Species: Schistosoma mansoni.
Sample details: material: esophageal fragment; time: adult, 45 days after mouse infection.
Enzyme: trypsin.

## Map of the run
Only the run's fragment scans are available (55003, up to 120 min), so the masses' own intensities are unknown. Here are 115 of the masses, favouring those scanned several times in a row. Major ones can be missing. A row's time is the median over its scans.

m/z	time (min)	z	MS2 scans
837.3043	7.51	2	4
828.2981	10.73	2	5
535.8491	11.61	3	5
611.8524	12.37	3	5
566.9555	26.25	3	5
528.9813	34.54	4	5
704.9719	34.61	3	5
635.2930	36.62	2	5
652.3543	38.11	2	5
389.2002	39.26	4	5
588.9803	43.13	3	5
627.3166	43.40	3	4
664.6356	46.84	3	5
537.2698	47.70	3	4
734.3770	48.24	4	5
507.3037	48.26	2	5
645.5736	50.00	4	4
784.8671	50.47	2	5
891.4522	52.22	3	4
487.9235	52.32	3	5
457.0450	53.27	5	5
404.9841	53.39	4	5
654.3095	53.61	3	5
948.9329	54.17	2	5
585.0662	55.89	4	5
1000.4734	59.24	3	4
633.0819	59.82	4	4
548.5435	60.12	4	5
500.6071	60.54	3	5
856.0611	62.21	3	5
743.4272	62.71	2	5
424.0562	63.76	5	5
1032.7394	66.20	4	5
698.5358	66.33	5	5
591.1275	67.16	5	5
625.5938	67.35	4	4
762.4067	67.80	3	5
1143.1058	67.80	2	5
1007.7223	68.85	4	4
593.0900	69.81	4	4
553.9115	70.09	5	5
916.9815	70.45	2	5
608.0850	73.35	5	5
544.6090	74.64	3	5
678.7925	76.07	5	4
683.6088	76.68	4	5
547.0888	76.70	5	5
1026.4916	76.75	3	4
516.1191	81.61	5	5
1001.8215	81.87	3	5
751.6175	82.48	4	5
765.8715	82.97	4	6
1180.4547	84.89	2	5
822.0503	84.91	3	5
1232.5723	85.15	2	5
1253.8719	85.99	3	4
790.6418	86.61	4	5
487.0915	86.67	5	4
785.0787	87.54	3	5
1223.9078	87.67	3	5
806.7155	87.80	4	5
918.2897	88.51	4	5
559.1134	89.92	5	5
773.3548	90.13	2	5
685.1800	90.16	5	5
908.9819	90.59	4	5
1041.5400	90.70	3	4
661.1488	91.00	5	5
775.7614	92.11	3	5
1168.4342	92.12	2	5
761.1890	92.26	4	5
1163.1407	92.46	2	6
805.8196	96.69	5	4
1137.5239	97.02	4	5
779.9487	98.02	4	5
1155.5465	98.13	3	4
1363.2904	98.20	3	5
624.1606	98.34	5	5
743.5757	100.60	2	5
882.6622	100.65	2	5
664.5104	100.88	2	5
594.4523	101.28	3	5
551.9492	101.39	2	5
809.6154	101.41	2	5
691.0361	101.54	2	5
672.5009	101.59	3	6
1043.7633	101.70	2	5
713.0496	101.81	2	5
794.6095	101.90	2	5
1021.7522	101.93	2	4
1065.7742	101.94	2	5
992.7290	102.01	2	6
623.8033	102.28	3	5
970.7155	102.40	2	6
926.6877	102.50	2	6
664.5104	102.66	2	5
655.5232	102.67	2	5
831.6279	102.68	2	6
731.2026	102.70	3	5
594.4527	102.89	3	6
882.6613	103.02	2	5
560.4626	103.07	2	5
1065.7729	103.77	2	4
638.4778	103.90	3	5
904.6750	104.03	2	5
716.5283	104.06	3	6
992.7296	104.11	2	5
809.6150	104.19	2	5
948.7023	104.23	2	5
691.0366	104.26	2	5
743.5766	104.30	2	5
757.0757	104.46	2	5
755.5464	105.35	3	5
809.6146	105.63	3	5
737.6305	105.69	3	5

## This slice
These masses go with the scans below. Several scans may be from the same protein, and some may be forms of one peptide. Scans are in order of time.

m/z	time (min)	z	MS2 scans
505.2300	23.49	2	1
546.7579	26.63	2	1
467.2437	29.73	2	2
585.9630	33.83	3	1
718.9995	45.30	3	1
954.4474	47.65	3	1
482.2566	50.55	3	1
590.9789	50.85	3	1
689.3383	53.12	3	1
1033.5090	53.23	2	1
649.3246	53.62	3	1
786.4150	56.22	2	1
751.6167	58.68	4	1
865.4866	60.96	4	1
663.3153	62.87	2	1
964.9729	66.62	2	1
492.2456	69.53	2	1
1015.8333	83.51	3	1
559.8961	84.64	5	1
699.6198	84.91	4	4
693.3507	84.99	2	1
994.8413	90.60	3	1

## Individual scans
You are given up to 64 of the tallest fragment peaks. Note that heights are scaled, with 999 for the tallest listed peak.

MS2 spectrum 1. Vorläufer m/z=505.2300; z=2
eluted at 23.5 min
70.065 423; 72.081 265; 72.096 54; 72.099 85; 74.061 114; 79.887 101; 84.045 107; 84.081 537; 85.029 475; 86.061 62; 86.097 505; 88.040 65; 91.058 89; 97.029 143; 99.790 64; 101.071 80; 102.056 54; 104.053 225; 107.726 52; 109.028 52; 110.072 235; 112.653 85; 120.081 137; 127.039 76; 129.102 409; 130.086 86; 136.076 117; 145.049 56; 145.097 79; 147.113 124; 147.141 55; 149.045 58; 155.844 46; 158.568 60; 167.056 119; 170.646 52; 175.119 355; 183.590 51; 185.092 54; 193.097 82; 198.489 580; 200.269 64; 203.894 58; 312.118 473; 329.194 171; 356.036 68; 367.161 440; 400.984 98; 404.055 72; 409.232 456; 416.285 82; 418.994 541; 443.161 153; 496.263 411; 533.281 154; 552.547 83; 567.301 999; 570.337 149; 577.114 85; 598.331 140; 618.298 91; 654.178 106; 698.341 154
Explained peaks: 175.12 y1 +R | 409.23 y3 +PH | 496.26 y4 +S | 567.30 y5 +A | 698.34 y6 +M | 312.12 b3 +(pyro)-QEA | 443.16 b4 +M | 84.05 a1 | 70.07 imm(P) | 101.07 imm(Q) | 102.06 imm(E) | 104.05 imm(M) | 110.07 imm(H)
Interpretation: (pyro)-QEAMASPHR
Confidence: 99%
Source protein: Adducin related protein (A0A3Q0KCL7)

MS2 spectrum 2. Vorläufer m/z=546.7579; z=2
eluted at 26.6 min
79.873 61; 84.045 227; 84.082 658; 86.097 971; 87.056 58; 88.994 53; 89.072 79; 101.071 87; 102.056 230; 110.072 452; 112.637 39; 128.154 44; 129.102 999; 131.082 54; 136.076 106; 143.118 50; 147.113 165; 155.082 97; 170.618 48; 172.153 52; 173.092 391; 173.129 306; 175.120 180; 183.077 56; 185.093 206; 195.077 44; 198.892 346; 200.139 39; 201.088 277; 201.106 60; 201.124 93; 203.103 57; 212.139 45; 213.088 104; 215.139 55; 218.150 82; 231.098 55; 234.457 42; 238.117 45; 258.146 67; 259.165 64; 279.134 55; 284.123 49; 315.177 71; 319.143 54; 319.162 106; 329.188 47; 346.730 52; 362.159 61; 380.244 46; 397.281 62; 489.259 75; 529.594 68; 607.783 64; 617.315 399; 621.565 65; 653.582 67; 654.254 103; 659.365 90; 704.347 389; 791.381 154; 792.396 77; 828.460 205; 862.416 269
Explained peaks: 175.12 y1 +R | 489.26 y4 +GWA | 617.32 y6 +AG | 704.35 y7 +S | 791.38 y8 +S | 862.42 y9 +A | 231.10 b2 +ET | 213.09 b2-H2O | 284.12 b3-H2O | 102.06 a1 | 203.10 a2 | 84.05 imm(E-H2O)
Interpretation: ETASSAGGWAR
Confidence: 99%
Source protein: BAT2_N domain-containing protein (A0A3Q0KCD9)

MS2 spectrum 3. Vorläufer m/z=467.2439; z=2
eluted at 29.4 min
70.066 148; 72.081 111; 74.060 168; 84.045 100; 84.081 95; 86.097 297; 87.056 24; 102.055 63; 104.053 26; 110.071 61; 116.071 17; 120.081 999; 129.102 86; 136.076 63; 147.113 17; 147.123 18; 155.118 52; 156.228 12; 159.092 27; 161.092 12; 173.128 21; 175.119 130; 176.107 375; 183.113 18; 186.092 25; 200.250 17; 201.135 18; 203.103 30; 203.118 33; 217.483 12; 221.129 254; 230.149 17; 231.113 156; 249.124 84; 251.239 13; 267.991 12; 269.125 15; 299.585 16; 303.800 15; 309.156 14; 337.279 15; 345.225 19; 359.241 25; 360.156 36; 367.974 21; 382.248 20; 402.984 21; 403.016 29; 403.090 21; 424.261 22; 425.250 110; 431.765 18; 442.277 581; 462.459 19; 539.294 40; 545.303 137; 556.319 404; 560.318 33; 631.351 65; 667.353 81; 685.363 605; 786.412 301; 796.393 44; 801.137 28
Explained peaks: 175.12 y1 +R | 345.23 y3 +GL | 442.28 y4 +P | 556.32 y5 +N | 685.36 y6 +E | 786.41 y7 +T | 249.12 b2 +FT | 425.25 y4-NH3 | 539.29 y5-NH3 | 667.35 y6-H2O | 231.11 b2-H2O | 360.16 b3-H2O | 221.13 a2 | 269.13 NPG internal | 70.07 imm(P) | 74.06 imm(T) | 84.05 imm(E-H2O) | 86.10 imm(L/I) | 87.06 imm(N) | 102.06 imm(E) | 120.08 imm(F)
Interpretation: FTENPGLR
Confidence: 99%
Source protein: BAT2_N domain-containing protein (A0A3Q0KCD9)

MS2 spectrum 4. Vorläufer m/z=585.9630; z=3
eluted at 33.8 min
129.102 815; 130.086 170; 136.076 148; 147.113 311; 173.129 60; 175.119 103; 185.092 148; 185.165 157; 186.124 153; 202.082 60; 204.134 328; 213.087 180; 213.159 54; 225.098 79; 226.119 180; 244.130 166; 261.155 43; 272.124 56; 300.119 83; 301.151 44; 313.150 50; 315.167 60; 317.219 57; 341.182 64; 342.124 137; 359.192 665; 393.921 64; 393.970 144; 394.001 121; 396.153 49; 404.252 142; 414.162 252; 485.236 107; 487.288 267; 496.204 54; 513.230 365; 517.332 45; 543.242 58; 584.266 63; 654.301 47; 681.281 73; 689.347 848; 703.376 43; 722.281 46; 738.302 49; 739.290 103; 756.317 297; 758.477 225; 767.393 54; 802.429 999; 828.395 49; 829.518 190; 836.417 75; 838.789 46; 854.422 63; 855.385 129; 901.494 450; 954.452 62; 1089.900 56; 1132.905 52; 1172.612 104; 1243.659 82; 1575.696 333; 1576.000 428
Explained peaks: 147.11 y1 +K | 359.19 y3 +PD | 487.29 y4 +K | 689.35 y6 +SD | 802.43 y7 +L | 901.49 y8 +V | 1172.61 y11 +N(deam)GV | 1243.66 y12 +A | 213.09 b2 +PD | 300.12 b3 +S | 414.16 b4 +N | 513.23 b5 +V | 584.27 b6 +A | 756.32 b8 +N(deam)G | 855.39 b9 +V | 954.45 b10 +V | 129.10 y1-H2O | 130.09 y1-NH3 | 244.13 y2-H2O | 341.18 y3-H2O | 396.15 b4-H2O | 496.20 b5-NH3 | 681.28 b7-H2O | 738.30 b8-H2O | 739.29 b8-NH3 | 185.09 a2 | 272.12 a3 | 485.24 a5 | 185.17 VL-CO internal | 202.08 SN internal | 213.16 VL internal | 301.15 SNV internal
Interpretation: PDSNVAN(deam)GVVLSDKPDK
Confidence: 95%
Source protein: Adducin related protein (A0A3Q0KCL7)

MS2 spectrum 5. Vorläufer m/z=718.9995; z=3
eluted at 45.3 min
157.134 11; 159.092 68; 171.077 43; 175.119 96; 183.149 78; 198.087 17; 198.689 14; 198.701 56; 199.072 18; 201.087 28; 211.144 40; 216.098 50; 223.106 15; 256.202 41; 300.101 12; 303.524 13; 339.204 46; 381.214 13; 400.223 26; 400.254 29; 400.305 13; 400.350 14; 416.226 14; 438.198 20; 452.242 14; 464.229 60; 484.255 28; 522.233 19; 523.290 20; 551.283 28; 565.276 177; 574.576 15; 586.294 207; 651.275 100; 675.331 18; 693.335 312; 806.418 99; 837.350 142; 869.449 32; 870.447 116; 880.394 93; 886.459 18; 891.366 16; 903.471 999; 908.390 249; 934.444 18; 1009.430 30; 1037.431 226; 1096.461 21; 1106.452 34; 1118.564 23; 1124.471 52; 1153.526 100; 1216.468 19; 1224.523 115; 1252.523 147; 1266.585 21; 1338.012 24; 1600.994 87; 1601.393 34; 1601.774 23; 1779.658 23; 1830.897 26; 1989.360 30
Explained peaks: 175.12 y1 +R | 464.23 y4 +SAM | 565.28 y5 +T | 693.34 y6 +Q | 806.42 y7 +L | 903.47 y8 +P | 452.24 y8++ | 1118.56 y10 +SQ | 522.23 b4 | 651.28 b5 +E | 837.35 b6 +W | 908.39 b7 +A | 1037.43 b8 +E | 1124.47 b9 +S | 1252.52 b10 +Q | 675.33 y6-H2O | 891.37 b7-NH3 | 1106.45 b9-H2O | 223.11 a2 | 880.39 a7 | 1224.52 a10 | 183.15 PL-CO internal | 198.09 SQ-H2O internal | 201.09 AE internal | 211.14 PL internal | 216.10 SQ internal | 339.20 QPL internal | 159.09 imm(W)
Interpretation: SYRDEWAESQPLQTSAMR
Confidence: 99%
Source protein: UBX domain-containing protein (A0A5K4F2V0)

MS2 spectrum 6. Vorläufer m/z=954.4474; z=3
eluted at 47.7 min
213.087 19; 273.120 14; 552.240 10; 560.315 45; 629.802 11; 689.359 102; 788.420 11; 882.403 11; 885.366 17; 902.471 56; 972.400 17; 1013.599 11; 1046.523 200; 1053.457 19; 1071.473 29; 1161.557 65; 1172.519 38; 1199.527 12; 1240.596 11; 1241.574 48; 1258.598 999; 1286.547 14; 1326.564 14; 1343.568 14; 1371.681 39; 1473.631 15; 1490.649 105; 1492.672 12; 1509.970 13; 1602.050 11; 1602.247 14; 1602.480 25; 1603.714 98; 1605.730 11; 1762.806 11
Explained peaks: 560.32 y5 | 689.36 y6 +E | 788.42 y7 +V | 902.47 y8 +N | 1046.52 y10 +GS | 1161.56 y11 +D | 1258.60 y12 +P | 629.80 y12++ | 1371.68 y13 +I | 885.37 b9 | 972.40 b10 +S | 1071.47 b11 +V | 1172.52 b12 +T | 1286.55 b13 +N | 1343.57 b14 +G | 1490.65 b15 +F | 1603.71 b16 +I | 1240.60 y12-H2O | 1241.57 y12-NH3 | 1053.46 b11-H2O | 1326.56 b14-NH3 | 1473.63 b15-NH3 | 213.09 PD internal | 273.12 TNG internal
Interpretation: SGTSETGQHSVTNGFIPDGSNVESNLAR
Confidence: 99%
Source protein: Adducin related protein (A0A3Q0KCL7)

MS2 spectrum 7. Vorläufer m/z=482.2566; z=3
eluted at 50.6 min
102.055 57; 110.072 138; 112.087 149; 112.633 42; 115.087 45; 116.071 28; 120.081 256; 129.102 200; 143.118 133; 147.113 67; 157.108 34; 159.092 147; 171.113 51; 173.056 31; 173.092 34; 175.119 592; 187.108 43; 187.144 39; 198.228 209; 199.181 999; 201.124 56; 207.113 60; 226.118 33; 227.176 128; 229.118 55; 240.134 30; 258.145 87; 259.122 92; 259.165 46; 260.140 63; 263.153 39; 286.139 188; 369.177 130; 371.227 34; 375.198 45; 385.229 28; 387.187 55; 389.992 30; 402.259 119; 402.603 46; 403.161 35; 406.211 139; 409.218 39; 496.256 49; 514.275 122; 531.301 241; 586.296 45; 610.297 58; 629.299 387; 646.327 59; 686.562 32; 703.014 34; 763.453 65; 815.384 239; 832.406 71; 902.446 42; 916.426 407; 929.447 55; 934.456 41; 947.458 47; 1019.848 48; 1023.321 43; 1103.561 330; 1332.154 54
Explained peaks: 175.12 y1 +R | 402.26 y3 +AR | 531.30 y4 +E | 646.33 y5 +D | 832.41 y6 +W | 1103.56 y9 +GLT | 227.18 b2 +LL | 157.11 y1-H2O | 385.23 y3-NH3 | 514.28 y4-NH3 | 629.30 y5-NH3 | 815.38 y6-NH3 | 916.43 y7-NH3 | 199.18 a2 | 143.12 GL-CO internal | 171.11 GL internal | 173.06 DG internal | 201.12 LD-CO internal | 229.12 LD internal | 286.14 LDG internal | 387.19 DGLT internal | 403.16 TWD internal | 102.06 imm(E) | 112.09 imm(R-NH3) | 159.09 imm(W)
Interpretation: LLDGLTWDEARR
Confidence: 99%
Source protein: Adducin related protein (A0A3Q0KCL7)

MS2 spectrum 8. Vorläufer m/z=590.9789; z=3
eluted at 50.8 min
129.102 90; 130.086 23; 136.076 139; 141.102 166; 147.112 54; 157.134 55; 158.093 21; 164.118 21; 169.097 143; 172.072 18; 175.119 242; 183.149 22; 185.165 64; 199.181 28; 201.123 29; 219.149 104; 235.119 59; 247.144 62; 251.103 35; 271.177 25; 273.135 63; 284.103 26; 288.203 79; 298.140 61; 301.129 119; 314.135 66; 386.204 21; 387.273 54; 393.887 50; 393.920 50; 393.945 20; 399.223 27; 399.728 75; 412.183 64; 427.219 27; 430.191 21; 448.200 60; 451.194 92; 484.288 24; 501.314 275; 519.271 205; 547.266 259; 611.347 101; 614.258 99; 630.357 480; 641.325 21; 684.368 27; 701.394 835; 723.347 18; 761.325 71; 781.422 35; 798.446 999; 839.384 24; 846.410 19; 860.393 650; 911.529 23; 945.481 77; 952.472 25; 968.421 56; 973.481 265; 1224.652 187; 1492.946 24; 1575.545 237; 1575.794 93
Explained peaks: 175.12 y1 +R | 288.20 y2 +L | 387.27 y3 +V | 501.31 y4 +N | 630.36 y5 +E | 701.39 y6 +A | 798.45 y7 +P | 399.73 y7++ | 911.53 y8 +I | 1224.65 y11 +PTD | 247.14 b2 +VF | 547.27 b4 +YH | 860.39 b7 +PTD | 973.48 b8 +I | 158.09 y1-NH3 | 271.18 y2-NH3 | 484.29 y4-NH3 | 684.37 y6-NH3 | 781.42 y7-NH3 | 219.15 a2 | 519.27 a4 | 945.48 a8 | 141.10 PA-CO internal | 169.10 PA internal | 235.12 HP internal | 273.14 YH-CO internal | 298.14 PAE internal | 301.13 YH internal | 314.14 PTD internal | 412.18 PAEN internal | 427.22 PTDI internal | 448.20 FYH internal | 451.19 HPTD internal | 136.08 imm(Y)
Interpretation: VFYHPTDIPAENVLR
Confidence: 99%
Source protein: UBX domain-containing protein (A0A5K4F2V0)

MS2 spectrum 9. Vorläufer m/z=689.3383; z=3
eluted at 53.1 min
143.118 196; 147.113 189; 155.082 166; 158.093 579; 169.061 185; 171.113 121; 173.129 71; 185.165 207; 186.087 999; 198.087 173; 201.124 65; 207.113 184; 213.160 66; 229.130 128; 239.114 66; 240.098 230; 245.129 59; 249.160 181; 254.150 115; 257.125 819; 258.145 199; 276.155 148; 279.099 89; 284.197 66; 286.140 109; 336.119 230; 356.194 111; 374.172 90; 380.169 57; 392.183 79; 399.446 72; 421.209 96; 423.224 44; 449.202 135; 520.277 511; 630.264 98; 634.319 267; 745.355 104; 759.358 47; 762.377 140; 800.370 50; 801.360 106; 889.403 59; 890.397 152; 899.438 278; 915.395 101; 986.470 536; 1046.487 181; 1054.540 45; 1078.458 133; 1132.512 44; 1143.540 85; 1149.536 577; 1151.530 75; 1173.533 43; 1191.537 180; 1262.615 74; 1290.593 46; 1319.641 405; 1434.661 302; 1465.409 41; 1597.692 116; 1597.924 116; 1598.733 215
Explained peaks: 147.11 y1 +K | 276.16 y2 +E | 423.22 y3 +F | 520.28 y4 +P | 634.32 y5 +N | 762.38 y6 +Q | 899.44 y7 +H | 986.47 y8 +S | 1149.54 y9 +Y | 1262.62 y10 +L | 1319.64 y11 +G | 1434.66 y12 +D | 186.09 b2 +NA | 257.13 b3 +A | 356.19 b4 +V | 258.15 y2-H2O | 745.36 y6-NH3 | 1132.51 y9-NH3 | 169.06 b2-NH3 | 239.11 b3-H2O | 240.10 b3-NH3 | 158.09 a2 | 229.13 a3 | 143.12 AV-CO internal | 171.11 AV internal | 185.17 VI-CO internal | 213.16 VI internal | 245.13 PF internal | 279.10 YD internal | 284.20 AVI internal | 286.14 DGL internal | 336.12 YDG internal | 374.17 PFE internal | 380.17 HQN internal | 392.18 IYD internal | 421.21 GLYS internal | 449.20 IYDG internal
Interpretation: NAAVIYDGLYSHQNPFEK
Confidence: 99%
Source protein: Adducin related protein (A0A3Q0KCL7)

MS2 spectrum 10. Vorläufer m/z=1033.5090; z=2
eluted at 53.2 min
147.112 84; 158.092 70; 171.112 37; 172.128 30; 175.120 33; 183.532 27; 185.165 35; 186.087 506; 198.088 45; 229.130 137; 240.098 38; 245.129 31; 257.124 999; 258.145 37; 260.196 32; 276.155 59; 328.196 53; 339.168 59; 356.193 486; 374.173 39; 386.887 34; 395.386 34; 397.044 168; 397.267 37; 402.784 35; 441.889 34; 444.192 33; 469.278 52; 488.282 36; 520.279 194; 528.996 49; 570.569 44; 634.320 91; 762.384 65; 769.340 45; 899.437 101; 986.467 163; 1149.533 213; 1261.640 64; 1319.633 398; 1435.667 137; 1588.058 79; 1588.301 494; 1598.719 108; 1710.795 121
The same neutral mass as scan 9, at another charge and at about the same time. The peaks in common include scan 9's y2, y4, y5, y6, y7, y8, y9 and y11.
Explained peaks: 147.11 y1 +K | 276.16 y2 +E | 520.28 y4 +PF | 634.32 y5 +N | 762.38 y6 +Q | 899.44 y7 +H | 986.47 y8 +S | 1149.53 y9 +Y | 1319.63 y11 +GL | 1710.80 y14 +IYD | 186.09 b2 +NA | 257.12 b3 +A | 356.19 b4 +V | 469.28 b5 +I | 258.15 y2-H2O | 240.10 b3-NH3 | 339.17 b4-NH3 | 158.09 a2 | 229.13 a3 | 328.20 a4 | 171.11 AV internal | 245.13 PF internal | 374.17 PFE internal
Interpretation: NAAVIYDGLYSHQNPFEK
Confidence: 90%
Source protein: Adducin related protein (A0A3Q0KCL7)

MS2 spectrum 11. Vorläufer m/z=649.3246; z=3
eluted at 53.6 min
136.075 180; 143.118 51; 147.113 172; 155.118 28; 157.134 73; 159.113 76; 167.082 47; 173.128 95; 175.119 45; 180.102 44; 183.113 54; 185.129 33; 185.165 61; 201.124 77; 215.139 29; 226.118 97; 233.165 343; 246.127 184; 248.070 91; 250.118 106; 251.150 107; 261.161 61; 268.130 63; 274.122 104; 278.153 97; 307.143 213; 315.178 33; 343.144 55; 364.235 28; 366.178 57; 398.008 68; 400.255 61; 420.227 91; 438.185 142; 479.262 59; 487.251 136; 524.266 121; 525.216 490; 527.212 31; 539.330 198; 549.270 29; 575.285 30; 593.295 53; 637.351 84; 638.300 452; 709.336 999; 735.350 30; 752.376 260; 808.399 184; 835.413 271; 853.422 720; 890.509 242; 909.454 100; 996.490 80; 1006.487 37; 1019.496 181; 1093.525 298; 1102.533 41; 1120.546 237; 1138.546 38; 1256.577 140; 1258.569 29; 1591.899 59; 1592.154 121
Explained peaks: 147.11 y1 +K | 278.15 y2 +M | 438.19 y3 +C(cam) | 525.22 y4 +S | 638.30 y5 +I | 709.34 y6 +A | 808.40 y7 +V | 909.45 y8 +T | 996.49 y9 +S | 274.12 b2 +C(cam)I | 524.27 b4 +IH | 637.35 b5 +L | 752.38 b6 +D | 853.42 b7 +T | 1138.55 b10 +PST | 835.41 b7-H2O | 1019.50 b9-H2O | 1120.55 b10-H2O | 246.13 a2 | 157.13 AI-CO internal | 173.13 TV-CO internal | 183.11 TV-H2O internal | 185.13 AI internal | 201.12 TV internal | 248.07 SC(cam) internal | 251.15 IH internal | 364.24 IIH internal | 366.18 HLD internal | 479.26 IHLD internal
Interpretation: C(cam)IIHLDTPSTVAISC(cam)MK
Confidence: 99%
Source protein: Adducin related protein (A0A3Q0KCL7)

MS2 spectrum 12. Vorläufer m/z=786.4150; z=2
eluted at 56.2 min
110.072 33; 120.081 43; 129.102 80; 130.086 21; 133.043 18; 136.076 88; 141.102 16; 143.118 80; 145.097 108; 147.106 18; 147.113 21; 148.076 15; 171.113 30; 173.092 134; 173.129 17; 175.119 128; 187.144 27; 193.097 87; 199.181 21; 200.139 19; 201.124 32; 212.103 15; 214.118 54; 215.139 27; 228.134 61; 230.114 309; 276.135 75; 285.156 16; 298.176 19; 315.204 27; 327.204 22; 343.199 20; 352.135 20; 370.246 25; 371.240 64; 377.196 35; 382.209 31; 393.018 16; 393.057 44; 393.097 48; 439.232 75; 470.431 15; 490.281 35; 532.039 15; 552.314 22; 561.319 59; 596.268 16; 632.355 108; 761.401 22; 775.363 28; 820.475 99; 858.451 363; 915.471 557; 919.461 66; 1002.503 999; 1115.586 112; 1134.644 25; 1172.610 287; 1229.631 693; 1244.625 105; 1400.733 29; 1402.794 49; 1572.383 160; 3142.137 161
Explained peaks: 175.12 y1 +R | 377.20 y3 +AM | 490.28 y4 +L | 561.32 y5 +A | 632.36 y6 +A | 761.40 y7 +E | 858.45 y8 +P | 915.47 y9 +G | 1002.50 y10 +S | 1115.59 y11 +L | 1172.61 y12 +G | 1229.63 y13 +G | 173.09 b2 +TA | 230.11 b3 +G | 343.20 b4 +L | 212.10 b3-H2O | 382.21 b5-H2O | 439.23 b6-H2O | 552.31 b7-H2O | 145.10 a2 | 315.20 a4 | 143.12 GL-CO internal | 171.11 GL internal | 173.13 LS-CO internal | 201.12 LS internal | 228.13 GLG internal | 285.16 GLGG internal | 327.20 AALA internal
Interpretation: TAGLGGLSGPEAALAMR
Confidence: 99%
Source protein: Adducin related protein (A0A3Q0KCL7)

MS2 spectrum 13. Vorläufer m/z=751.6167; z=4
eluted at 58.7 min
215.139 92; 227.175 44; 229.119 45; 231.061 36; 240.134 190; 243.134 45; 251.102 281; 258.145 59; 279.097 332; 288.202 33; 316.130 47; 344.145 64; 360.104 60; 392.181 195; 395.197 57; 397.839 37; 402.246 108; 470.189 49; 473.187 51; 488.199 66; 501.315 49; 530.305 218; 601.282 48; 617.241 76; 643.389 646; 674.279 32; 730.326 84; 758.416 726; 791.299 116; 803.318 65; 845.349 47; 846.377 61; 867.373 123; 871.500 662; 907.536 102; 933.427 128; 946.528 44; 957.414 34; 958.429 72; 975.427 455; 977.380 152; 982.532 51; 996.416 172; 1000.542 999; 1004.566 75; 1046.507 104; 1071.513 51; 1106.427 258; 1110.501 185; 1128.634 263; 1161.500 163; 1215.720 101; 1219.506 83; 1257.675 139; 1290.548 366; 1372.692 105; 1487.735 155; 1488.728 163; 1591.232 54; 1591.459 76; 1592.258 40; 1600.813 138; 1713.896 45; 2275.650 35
Explained peaks: 288.20 y2 +IR | 402.25 y3 +N | 530.31 y4 +Q | 643.39 y5 +L | 758.42 y6 +D | 871.50 y7 +I | 1000.54 y8 +E | 1128.63 y9 +K | 1257.68 y10 +E | 1487.74 y12 +DD | 1600.81 y13 +I | 1713.90 y14 +I | 846.38 b8 | 975.43 b9 +E | 1161.50 b10 +W | 1290.55 b11 +E | 982.53 y8-H2O | 957.41 b9-H2O | 215.14 EI-CO internal | 227.18 II internal | 229.12 ID internal | 231.06 DD internal | 240.13 EK-H2O internal | 243.13 EI internal | 258.15 EK internal | 316.13 EW internal | 344.15 IDD internal | 360.10 DDE internal | 473.19 IDDE internal | 488.20 EKDD internal | 1488.73 y12 isotope
Interpretation: AISSEKDDEWEIIDDEKEIDLQNIR
Confidence: 99%
Source protein: BAT2_N domain-containing protein (A0A3Q0KCD9)
Looks chimeric with: DYLLEDIDETM(ox)K (2+, m/z 750.84): 279.10 b2 | 392.18 b3 | 395.20 y3 | 867.37 y7 | 996.42 y8

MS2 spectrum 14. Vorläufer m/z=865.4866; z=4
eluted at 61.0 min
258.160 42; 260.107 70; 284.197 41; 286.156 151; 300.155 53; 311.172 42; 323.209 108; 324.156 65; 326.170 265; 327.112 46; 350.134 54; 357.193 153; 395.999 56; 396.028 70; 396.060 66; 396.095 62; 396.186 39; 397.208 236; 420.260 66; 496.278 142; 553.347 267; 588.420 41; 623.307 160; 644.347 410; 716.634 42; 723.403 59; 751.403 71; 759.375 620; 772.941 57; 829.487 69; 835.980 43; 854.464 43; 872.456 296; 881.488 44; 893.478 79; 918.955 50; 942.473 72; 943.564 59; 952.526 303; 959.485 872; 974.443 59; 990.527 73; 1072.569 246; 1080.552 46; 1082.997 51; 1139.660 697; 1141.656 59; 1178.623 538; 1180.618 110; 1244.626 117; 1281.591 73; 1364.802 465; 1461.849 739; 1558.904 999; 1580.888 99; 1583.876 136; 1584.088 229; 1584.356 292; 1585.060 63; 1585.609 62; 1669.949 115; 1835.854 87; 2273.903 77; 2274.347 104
Explained peaks: 553.35 y5 | 829.49 y7 +YI | 1139.66 y10 +PNV | 1364.80 y12 +PK | 1461.85 y13 +P | 1558.90 y14 +P | 286.16 b2 +VW | 357.19 b3 +A | 881.49 b8 | 952.53 b9 +A | 1178.62 b11 +PE | 1669.95 y15-NH3 | 990.53 b19-H2O++ | 258.16 a2 | 300.16 VEA internal | 311.17 PNV internal | 323.21 PPK internal | 324.16 PEP internal | 326.17 PVE internal | 397.21 PVEA internal | 420.26 PPPK internal | 496.28 PVEAV internal | 623.31 PVEAPE internal
Interpretation: VWAAKPVEAPEPVEAVVQPPPKPNVYIPAPLR
Confidence: 90%
Source protein: BAT2_N domain-containing protein (A0A3Q0KCD9)

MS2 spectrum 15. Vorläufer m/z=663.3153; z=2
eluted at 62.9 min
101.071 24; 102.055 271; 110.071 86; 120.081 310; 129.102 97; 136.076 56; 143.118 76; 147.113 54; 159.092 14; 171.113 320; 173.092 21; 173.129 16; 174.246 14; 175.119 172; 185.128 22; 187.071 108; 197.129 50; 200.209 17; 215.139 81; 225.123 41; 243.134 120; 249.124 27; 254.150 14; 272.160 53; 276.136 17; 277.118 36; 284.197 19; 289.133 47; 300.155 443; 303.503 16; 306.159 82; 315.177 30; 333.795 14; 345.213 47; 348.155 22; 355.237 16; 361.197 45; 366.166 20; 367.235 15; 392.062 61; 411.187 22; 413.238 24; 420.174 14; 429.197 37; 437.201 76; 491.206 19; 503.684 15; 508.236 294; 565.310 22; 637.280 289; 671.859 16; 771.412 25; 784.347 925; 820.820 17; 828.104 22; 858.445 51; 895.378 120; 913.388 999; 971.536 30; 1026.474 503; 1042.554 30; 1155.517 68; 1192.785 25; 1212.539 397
Explained peaks: 175.12 y1 +R | 306.16 y2 +M | 437.20 y3 +M | 508.24 y4 +A | 637.28 y5 +E | 784.35 y6 +F | 913.39 y7 +E | 1026.47 y8 +L | 1155.52 y9 +E | 1212.54 y10 +G | 171.11 b2 +LG | 300.16 b3 +E | 413.24 b4 +L | 289.13 y2-NH3 | 420.17 y3-NH3 | 491.21 y4-NH3 | 895.38 y7-H2O | 143.12 a2 | 272.16 a3 | 187.07 GE internal | 215.14 EL-CO internal | 225.12 EL-H2O internal | 243.13 EL internal | 249.12 EF-CO internal | 277.12 EF internal | 348.16 FEA internal | 429.20 GELE internal | 102.06 imm(E) | 120.08 imm(F)
Interpretation: LGELEFEAMMR
Confidence: 99%
Source protein: Adducin related protein (A0A3Q0KCL7)

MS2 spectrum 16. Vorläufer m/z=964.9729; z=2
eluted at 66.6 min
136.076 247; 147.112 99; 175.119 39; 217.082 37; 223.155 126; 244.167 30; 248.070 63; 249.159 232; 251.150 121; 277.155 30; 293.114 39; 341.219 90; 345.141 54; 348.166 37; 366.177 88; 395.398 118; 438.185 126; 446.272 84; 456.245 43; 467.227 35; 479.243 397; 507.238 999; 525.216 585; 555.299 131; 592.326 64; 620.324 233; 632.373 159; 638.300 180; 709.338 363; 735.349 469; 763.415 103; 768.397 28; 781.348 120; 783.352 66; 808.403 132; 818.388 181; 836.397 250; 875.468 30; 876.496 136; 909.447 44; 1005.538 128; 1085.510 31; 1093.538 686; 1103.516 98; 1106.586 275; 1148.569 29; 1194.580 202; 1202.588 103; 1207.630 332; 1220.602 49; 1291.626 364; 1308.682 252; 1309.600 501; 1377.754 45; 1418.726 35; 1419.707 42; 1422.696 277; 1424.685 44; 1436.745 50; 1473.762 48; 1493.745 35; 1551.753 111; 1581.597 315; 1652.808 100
Against scan 11, this peptide measures about 17.02 Da lighter. Recurring here: scan 11's y1, y3, y4, y5, y6, y7 and y8. Shifted by that mass: scan 11's b4 to 507.24, b5 to 620.32, b6 to 735.35, b7 to 836.40.
Explained peaks: 147.11 y1 +K | 438.19 y3 +C(cam)M | 525.22 y4 +S | 638.30 y5 +I | 709.34 y6 +A | 808.40 y7 +V | 909.45 y8 +T | 1093.54 y10 +PS | 1194.58 y11 +T | 1309.60 y12 +D | 1422.70 y13 +L | 507.24 b4 | 620.32 b5 +L | 735.35 b6 +D | 836.40 b7 +T | 467.23 b8++ +P | 1220.60 b11 +STV | 1291.63 b12 +A | 818.39 b7-H2O | 1103.52 b10-H2O | 1202.59 b11-H2O | 479.24 a4 | 592.33 a5 | 217.08 DT internal | 223.16 IH-CO internal | 248.07 SC(cam) internal | 251.15 IH internal | 366.18 HLD internal | 456.25 PSTVA internal
Interpretation: C(pyrocam)IIHLDTPSTVAISC(cam)MK
Confidence: 70%
Source protein: Adducin related protein (A0A3Q0KCL7), if the peptide is right

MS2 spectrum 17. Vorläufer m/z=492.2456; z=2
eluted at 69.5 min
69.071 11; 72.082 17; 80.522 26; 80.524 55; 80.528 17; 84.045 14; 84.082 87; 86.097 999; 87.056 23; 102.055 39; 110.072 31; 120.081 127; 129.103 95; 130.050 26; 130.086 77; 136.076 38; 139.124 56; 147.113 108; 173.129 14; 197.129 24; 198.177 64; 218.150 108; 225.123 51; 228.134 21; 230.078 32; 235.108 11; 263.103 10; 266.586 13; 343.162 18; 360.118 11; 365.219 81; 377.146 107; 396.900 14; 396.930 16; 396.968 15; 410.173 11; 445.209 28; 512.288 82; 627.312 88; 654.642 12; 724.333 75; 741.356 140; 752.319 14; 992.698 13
Explained peaks: 147.11 y1 +K | 218.15 y2 +A | 365.22 y3 +F | 512.29 y4 +F | 627.31 y5 +D | 741.36 y6 +N | 130.05 b1 +(ac)-S | 129.10 y1-H2O | 130.09 y1-NH3 | 724.33 y6-NH3 | 225.12 b2-H2O | 102.06 a1 | 228.13 LN internal | 230.08 ND internal | 235.11 DF-CO internal | 263.10 DF internal | 343.16 LND internal | 377.15 NDF internal | 410.17 DFF internal | 84.08 imm(K-NH3) | 86.10 imm(L/I) | 87.06 imm(N) | 120.08 imm(F)
Interpretation: (ac)-SLNDFFAK
Confidence: 99%
Source protein: BAT2_N domain-containing protein (A0A3Q0KCD9)

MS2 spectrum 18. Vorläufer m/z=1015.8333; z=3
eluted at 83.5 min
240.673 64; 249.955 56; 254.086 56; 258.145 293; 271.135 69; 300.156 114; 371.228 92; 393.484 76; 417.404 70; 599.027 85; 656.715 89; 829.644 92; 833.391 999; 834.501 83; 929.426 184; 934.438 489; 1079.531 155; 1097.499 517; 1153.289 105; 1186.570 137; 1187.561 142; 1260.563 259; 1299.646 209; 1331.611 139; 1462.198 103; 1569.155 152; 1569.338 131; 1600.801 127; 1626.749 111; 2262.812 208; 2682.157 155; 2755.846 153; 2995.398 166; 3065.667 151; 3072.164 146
Explained peaks: 833.39 y8 | 934.44 y9 +T | 1097.50 y10 +Y | 1260.56 y11 +Y | 1331.61 y12 +A | 258.15 b3 +SGL | 371.23 b4 +L | 300.16 LGE internal
Interpretation: SGLLPLC(cam)NEAM(ox)ILGEVAYYTPSGGLSC(cam)R picked at isotope +1
Confidence: 65%
Runners-up: SGLLP(ox)LC(cam)NEAMILGEVAYYTPSGGLSC(cam)R picked at isotope +1 [20%]
Source protein: Adducin related protein (A0A3Q0KCL7)

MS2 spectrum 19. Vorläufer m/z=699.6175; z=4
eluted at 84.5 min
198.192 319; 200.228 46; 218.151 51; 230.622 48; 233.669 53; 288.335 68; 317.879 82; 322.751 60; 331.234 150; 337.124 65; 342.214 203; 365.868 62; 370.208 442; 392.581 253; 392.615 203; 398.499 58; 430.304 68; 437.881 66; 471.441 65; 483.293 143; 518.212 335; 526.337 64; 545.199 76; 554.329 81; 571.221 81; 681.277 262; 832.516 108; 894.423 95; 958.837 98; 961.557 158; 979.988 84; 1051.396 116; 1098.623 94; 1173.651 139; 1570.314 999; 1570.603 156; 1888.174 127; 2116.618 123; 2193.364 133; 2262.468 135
Explained peaks: 832.52 y8 | 961.56 y9 +E | 1098.62 y10 +H | 518.21 b4 | 681.28 b5 +Y
Interpretation: NHEHYLVNPFGLLYHEITASSLIK
Confidence: 60%
Source protein: Adducin related protein (A0A3Q0KCL7), if the peptide is right

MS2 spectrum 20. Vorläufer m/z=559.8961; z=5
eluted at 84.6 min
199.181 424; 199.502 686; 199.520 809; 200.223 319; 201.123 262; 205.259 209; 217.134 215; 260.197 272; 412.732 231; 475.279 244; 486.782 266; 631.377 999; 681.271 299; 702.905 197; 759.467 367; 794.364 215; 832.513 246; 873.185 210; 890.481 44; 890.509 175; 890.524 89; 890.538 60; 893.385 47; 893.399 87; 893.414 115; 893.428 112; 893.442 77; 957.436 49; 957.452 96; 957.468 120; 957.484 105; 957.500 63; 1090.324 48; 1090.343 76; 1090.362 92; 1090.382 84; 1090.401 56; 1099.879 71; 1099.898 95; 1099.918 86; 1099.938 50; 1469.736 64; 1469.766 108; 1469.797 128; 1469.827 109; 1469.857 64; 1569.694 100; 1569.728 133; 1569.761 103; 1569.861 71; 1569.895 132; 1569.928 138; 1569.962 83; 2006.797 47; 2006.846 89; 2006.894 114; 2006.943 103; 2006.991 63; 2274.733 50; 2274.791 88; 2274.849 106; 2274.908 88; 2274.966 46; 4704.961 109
Explained peaks: 260.20 y2 +IK | 832.51 y8 | 681.27 b5 | 794.36 b6 +L | 893.43 b7 +V | 1469.83 y13-H2O
Interpretation: NHEHYLVNPFGLLYHEITASSLIK
Confidence: 60%
Source protein: Adducin related protein (A0A3Q0KCL7), if the peptide is right

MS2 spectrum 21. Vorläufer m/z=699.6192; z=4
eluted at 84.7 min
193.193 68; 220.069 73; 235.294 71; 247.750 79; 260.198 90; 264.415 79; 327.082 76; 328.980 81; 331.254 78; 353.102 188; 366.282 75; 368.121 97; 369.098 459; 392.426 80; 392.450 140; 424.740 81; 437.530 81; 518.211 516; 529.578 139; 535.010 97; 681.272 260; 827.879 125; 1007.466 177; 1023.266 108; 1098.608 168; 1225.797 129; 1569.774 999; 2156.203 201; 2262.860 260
Explained peaks: 260.20 y2 +IK | 1098.61 y10 | 518.21 b4 | 681.27 b5 +Y | 1007.47 b8 +LVN
Interpretation: NHEHYLVNPFGLLYHEITASSLIK
Confidence: 60%
Source protein: Adducin related protein (A0A3Q0KCL7), if the peptide is right

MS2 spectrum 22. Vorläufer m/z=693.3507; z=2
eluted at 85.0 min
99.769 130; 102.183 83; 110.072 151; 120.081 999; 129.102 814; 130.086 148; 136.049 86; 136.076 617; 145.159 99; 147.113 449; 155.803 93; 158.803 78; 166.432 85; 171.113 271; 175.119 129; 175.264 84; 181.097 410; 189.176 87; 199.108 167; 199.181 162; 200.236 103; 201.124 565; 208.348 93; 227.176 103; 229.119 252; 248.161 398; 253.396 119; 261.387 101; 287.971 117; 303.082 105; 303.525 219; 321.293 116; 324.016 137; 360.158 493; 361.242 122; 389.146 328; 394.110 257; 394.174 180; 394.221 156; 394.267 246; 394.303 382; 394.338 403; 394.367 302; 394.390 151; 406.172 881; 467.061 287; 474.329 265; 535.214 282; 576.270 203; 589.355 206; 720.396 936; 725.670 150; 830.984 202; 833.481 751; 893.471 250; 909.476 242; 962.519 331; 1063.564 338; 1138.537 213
Explained peaks: 147.11 y1 +K | 248.16 y2 +T | 361.24 y3 +L | 474.33 y4 +L | 589.36 y5 +D | 720.40 y6 +M | 833.48 y7 +L | 962.52 y8 +E | 1063.56 y9 +T | 1138.54 b10 | 129.10 y1-H2O | 130.09 y1-NH3 | 406.17 b4-H2O | 535.21 b5-H2O | 360.16 LMD internal
Interpretation: (pyro)-QNPTELMDLLTK
Confidence: 99%
Source protein: BAT2_N domain-containing protein (A0A3Q0KCD9)

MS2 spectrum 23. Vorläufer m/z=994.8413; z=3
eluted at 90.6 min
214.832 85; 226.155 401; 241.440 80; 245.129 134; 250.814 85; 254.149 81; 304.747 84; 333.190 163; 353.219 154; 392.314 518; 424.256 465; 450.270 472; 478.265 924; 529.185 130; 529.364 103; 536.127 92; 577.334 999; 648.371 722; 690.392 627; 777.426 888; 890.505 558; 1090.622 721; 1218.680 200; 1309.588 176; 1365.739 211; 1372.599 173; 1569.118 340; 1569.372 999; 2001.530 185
Explained peaks: 333.19 y3 +GTR | 690.39 y6 +PFI | 777.43 y7 +S | 890.51 y8 +L | 1090.62 y10 +SL | 1218.68 y11 +Q | 1365.74 y12 +F
Interpretation: LTMQQAMSQAQQSAIFQSLLSPFIGTR
Confidence: 90%
Source protein: Putative hect E3 ubiquitin ligase (A0A5K4EPN5)

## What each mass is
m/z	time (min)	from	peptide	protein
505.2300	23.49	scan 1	(pyro)-QEAMASPHR	Adducin related protein (A0A3Q0KCL7)
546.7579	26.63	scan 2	ETASSAGGWAR	BAT2_N domain-containing protein (A0A3Q0KCD9)
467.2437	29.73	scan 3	FTENPGLR	BAT2_N domain-containing protein (A0A3Q0KCD9)
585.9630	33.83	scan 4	PDSNVAN(deam)GVVLSDKPDK	Adducin related protein (A0A3Q0KCL7)
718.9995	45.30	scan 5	SYRDEWAESQPLQTSAMR	UBX domain-containing protein (A0A5K4F2V0)
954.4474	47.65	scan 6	SGTSETGQHSVTNGFIPDGSNVESNLAR	Adducin related protein (A0A3Q0KCL7)
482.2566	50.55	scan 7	LLDGLTWDEARR	Adducin related protein (A0A3Q0KCL7)
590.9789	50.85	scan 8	VFYHPTDIPAENVLR	UBX domain-containing protein (A0A5K4F2V0)
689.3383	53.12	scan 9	NAAVIYDGLYSHQNPFEK	Adducin related protein (A0A3Q0KCL7)
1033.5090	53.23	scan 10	NAAVIYDGLYSHQNPFEK	Adducin related protein (A0A3Q0KCL7)
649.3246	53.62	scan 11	C(cam)IIHLDTPSTVAISC(cam)MK	Adducin related protein (A0A3Q0KCL7)
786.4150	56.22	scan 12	TAGLGGLSGPEAALAMR	Adducin related protein (A0A3Q0KCL7)
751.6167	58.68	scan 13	AISSEKDDEWEIIDDEKEIDLQNIR	BAT2_N domain-containing protein (A0A3Q0KCD9)
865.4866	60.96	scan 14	VWAAKPVEAPEPVEAVVQPPPKPNVYIPAPLR	BAT2_N domain-containing protein (A0A3Q0KCD9)
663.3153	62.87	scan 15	LGELEFEAMMR	Adducin related protein (A0A3Q0KCL7)
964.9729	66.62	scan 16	C(pyrocam)IIHLDTPSTVAISC(cam)MK (uncertain)	Adducin related protein (A0A3Q0KCL7), if the peptide is right
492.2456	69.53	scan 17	(ac)-SLNDFFAK	BAT2_N domain-containing protein (A0A3Q0KCD9)
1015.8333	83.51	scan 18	SGLLPLC(cam)NEAM(ox)ILGEVAYYTPSGGLSC(cam)R picked at isotope +1 (site uncertain)	Adducin related protein (A0A3Q0KCL7)
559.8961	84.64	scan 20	NHEHYLVNPFGLLYHEITASSLIK (uncertain)	Adducin related protein (A0A3Q0KCL7), if the peptide is right
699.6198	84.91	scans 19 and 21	NHEHYLVNPFGLLYHEITASSLIK (uncertain)	Adducin related protein (A0A3Q0KCL7), if the peptide is right
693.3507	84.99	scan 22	(pyro)-QNPTELMDLLTK	BAT2_N domain-containing protein (A0A3Q0KCD9)
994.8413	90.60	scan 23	LTMQQAMSQAQQSAIFQSLLSPFIGTR	Putative hect E3 ubiquitin ligase (A0A5K4EPN5)

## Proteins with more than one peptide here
- Scans 1, 4, 6, 7, 9, 10, 11, 12, 15 and 18: 9 peptides of Adducin related protein (A0A3Q0KCL7). These scans cover residues 2-18, 230-274, 366-382, 389-416, 420-430, 445-453, 628-639 and 681-698 of its 848 residues. Scans 16, 19, 20 and 21 may belong here too.
- Scans 2, 3, 13, 14, 17 and 22: 6 peptides of BAT2_N domain-containing protein (A0A3Q0KCD9). These scans cover residues 2-9, 19-30, 49-73, 108-139 and 258-276 of its 343 residues.
- Scans 5 and 8: 2 peptides of UBX domain-containing protein (A0A5K4F2V0). These scans cover residues 164-181 and 263-277 of its 316 residues.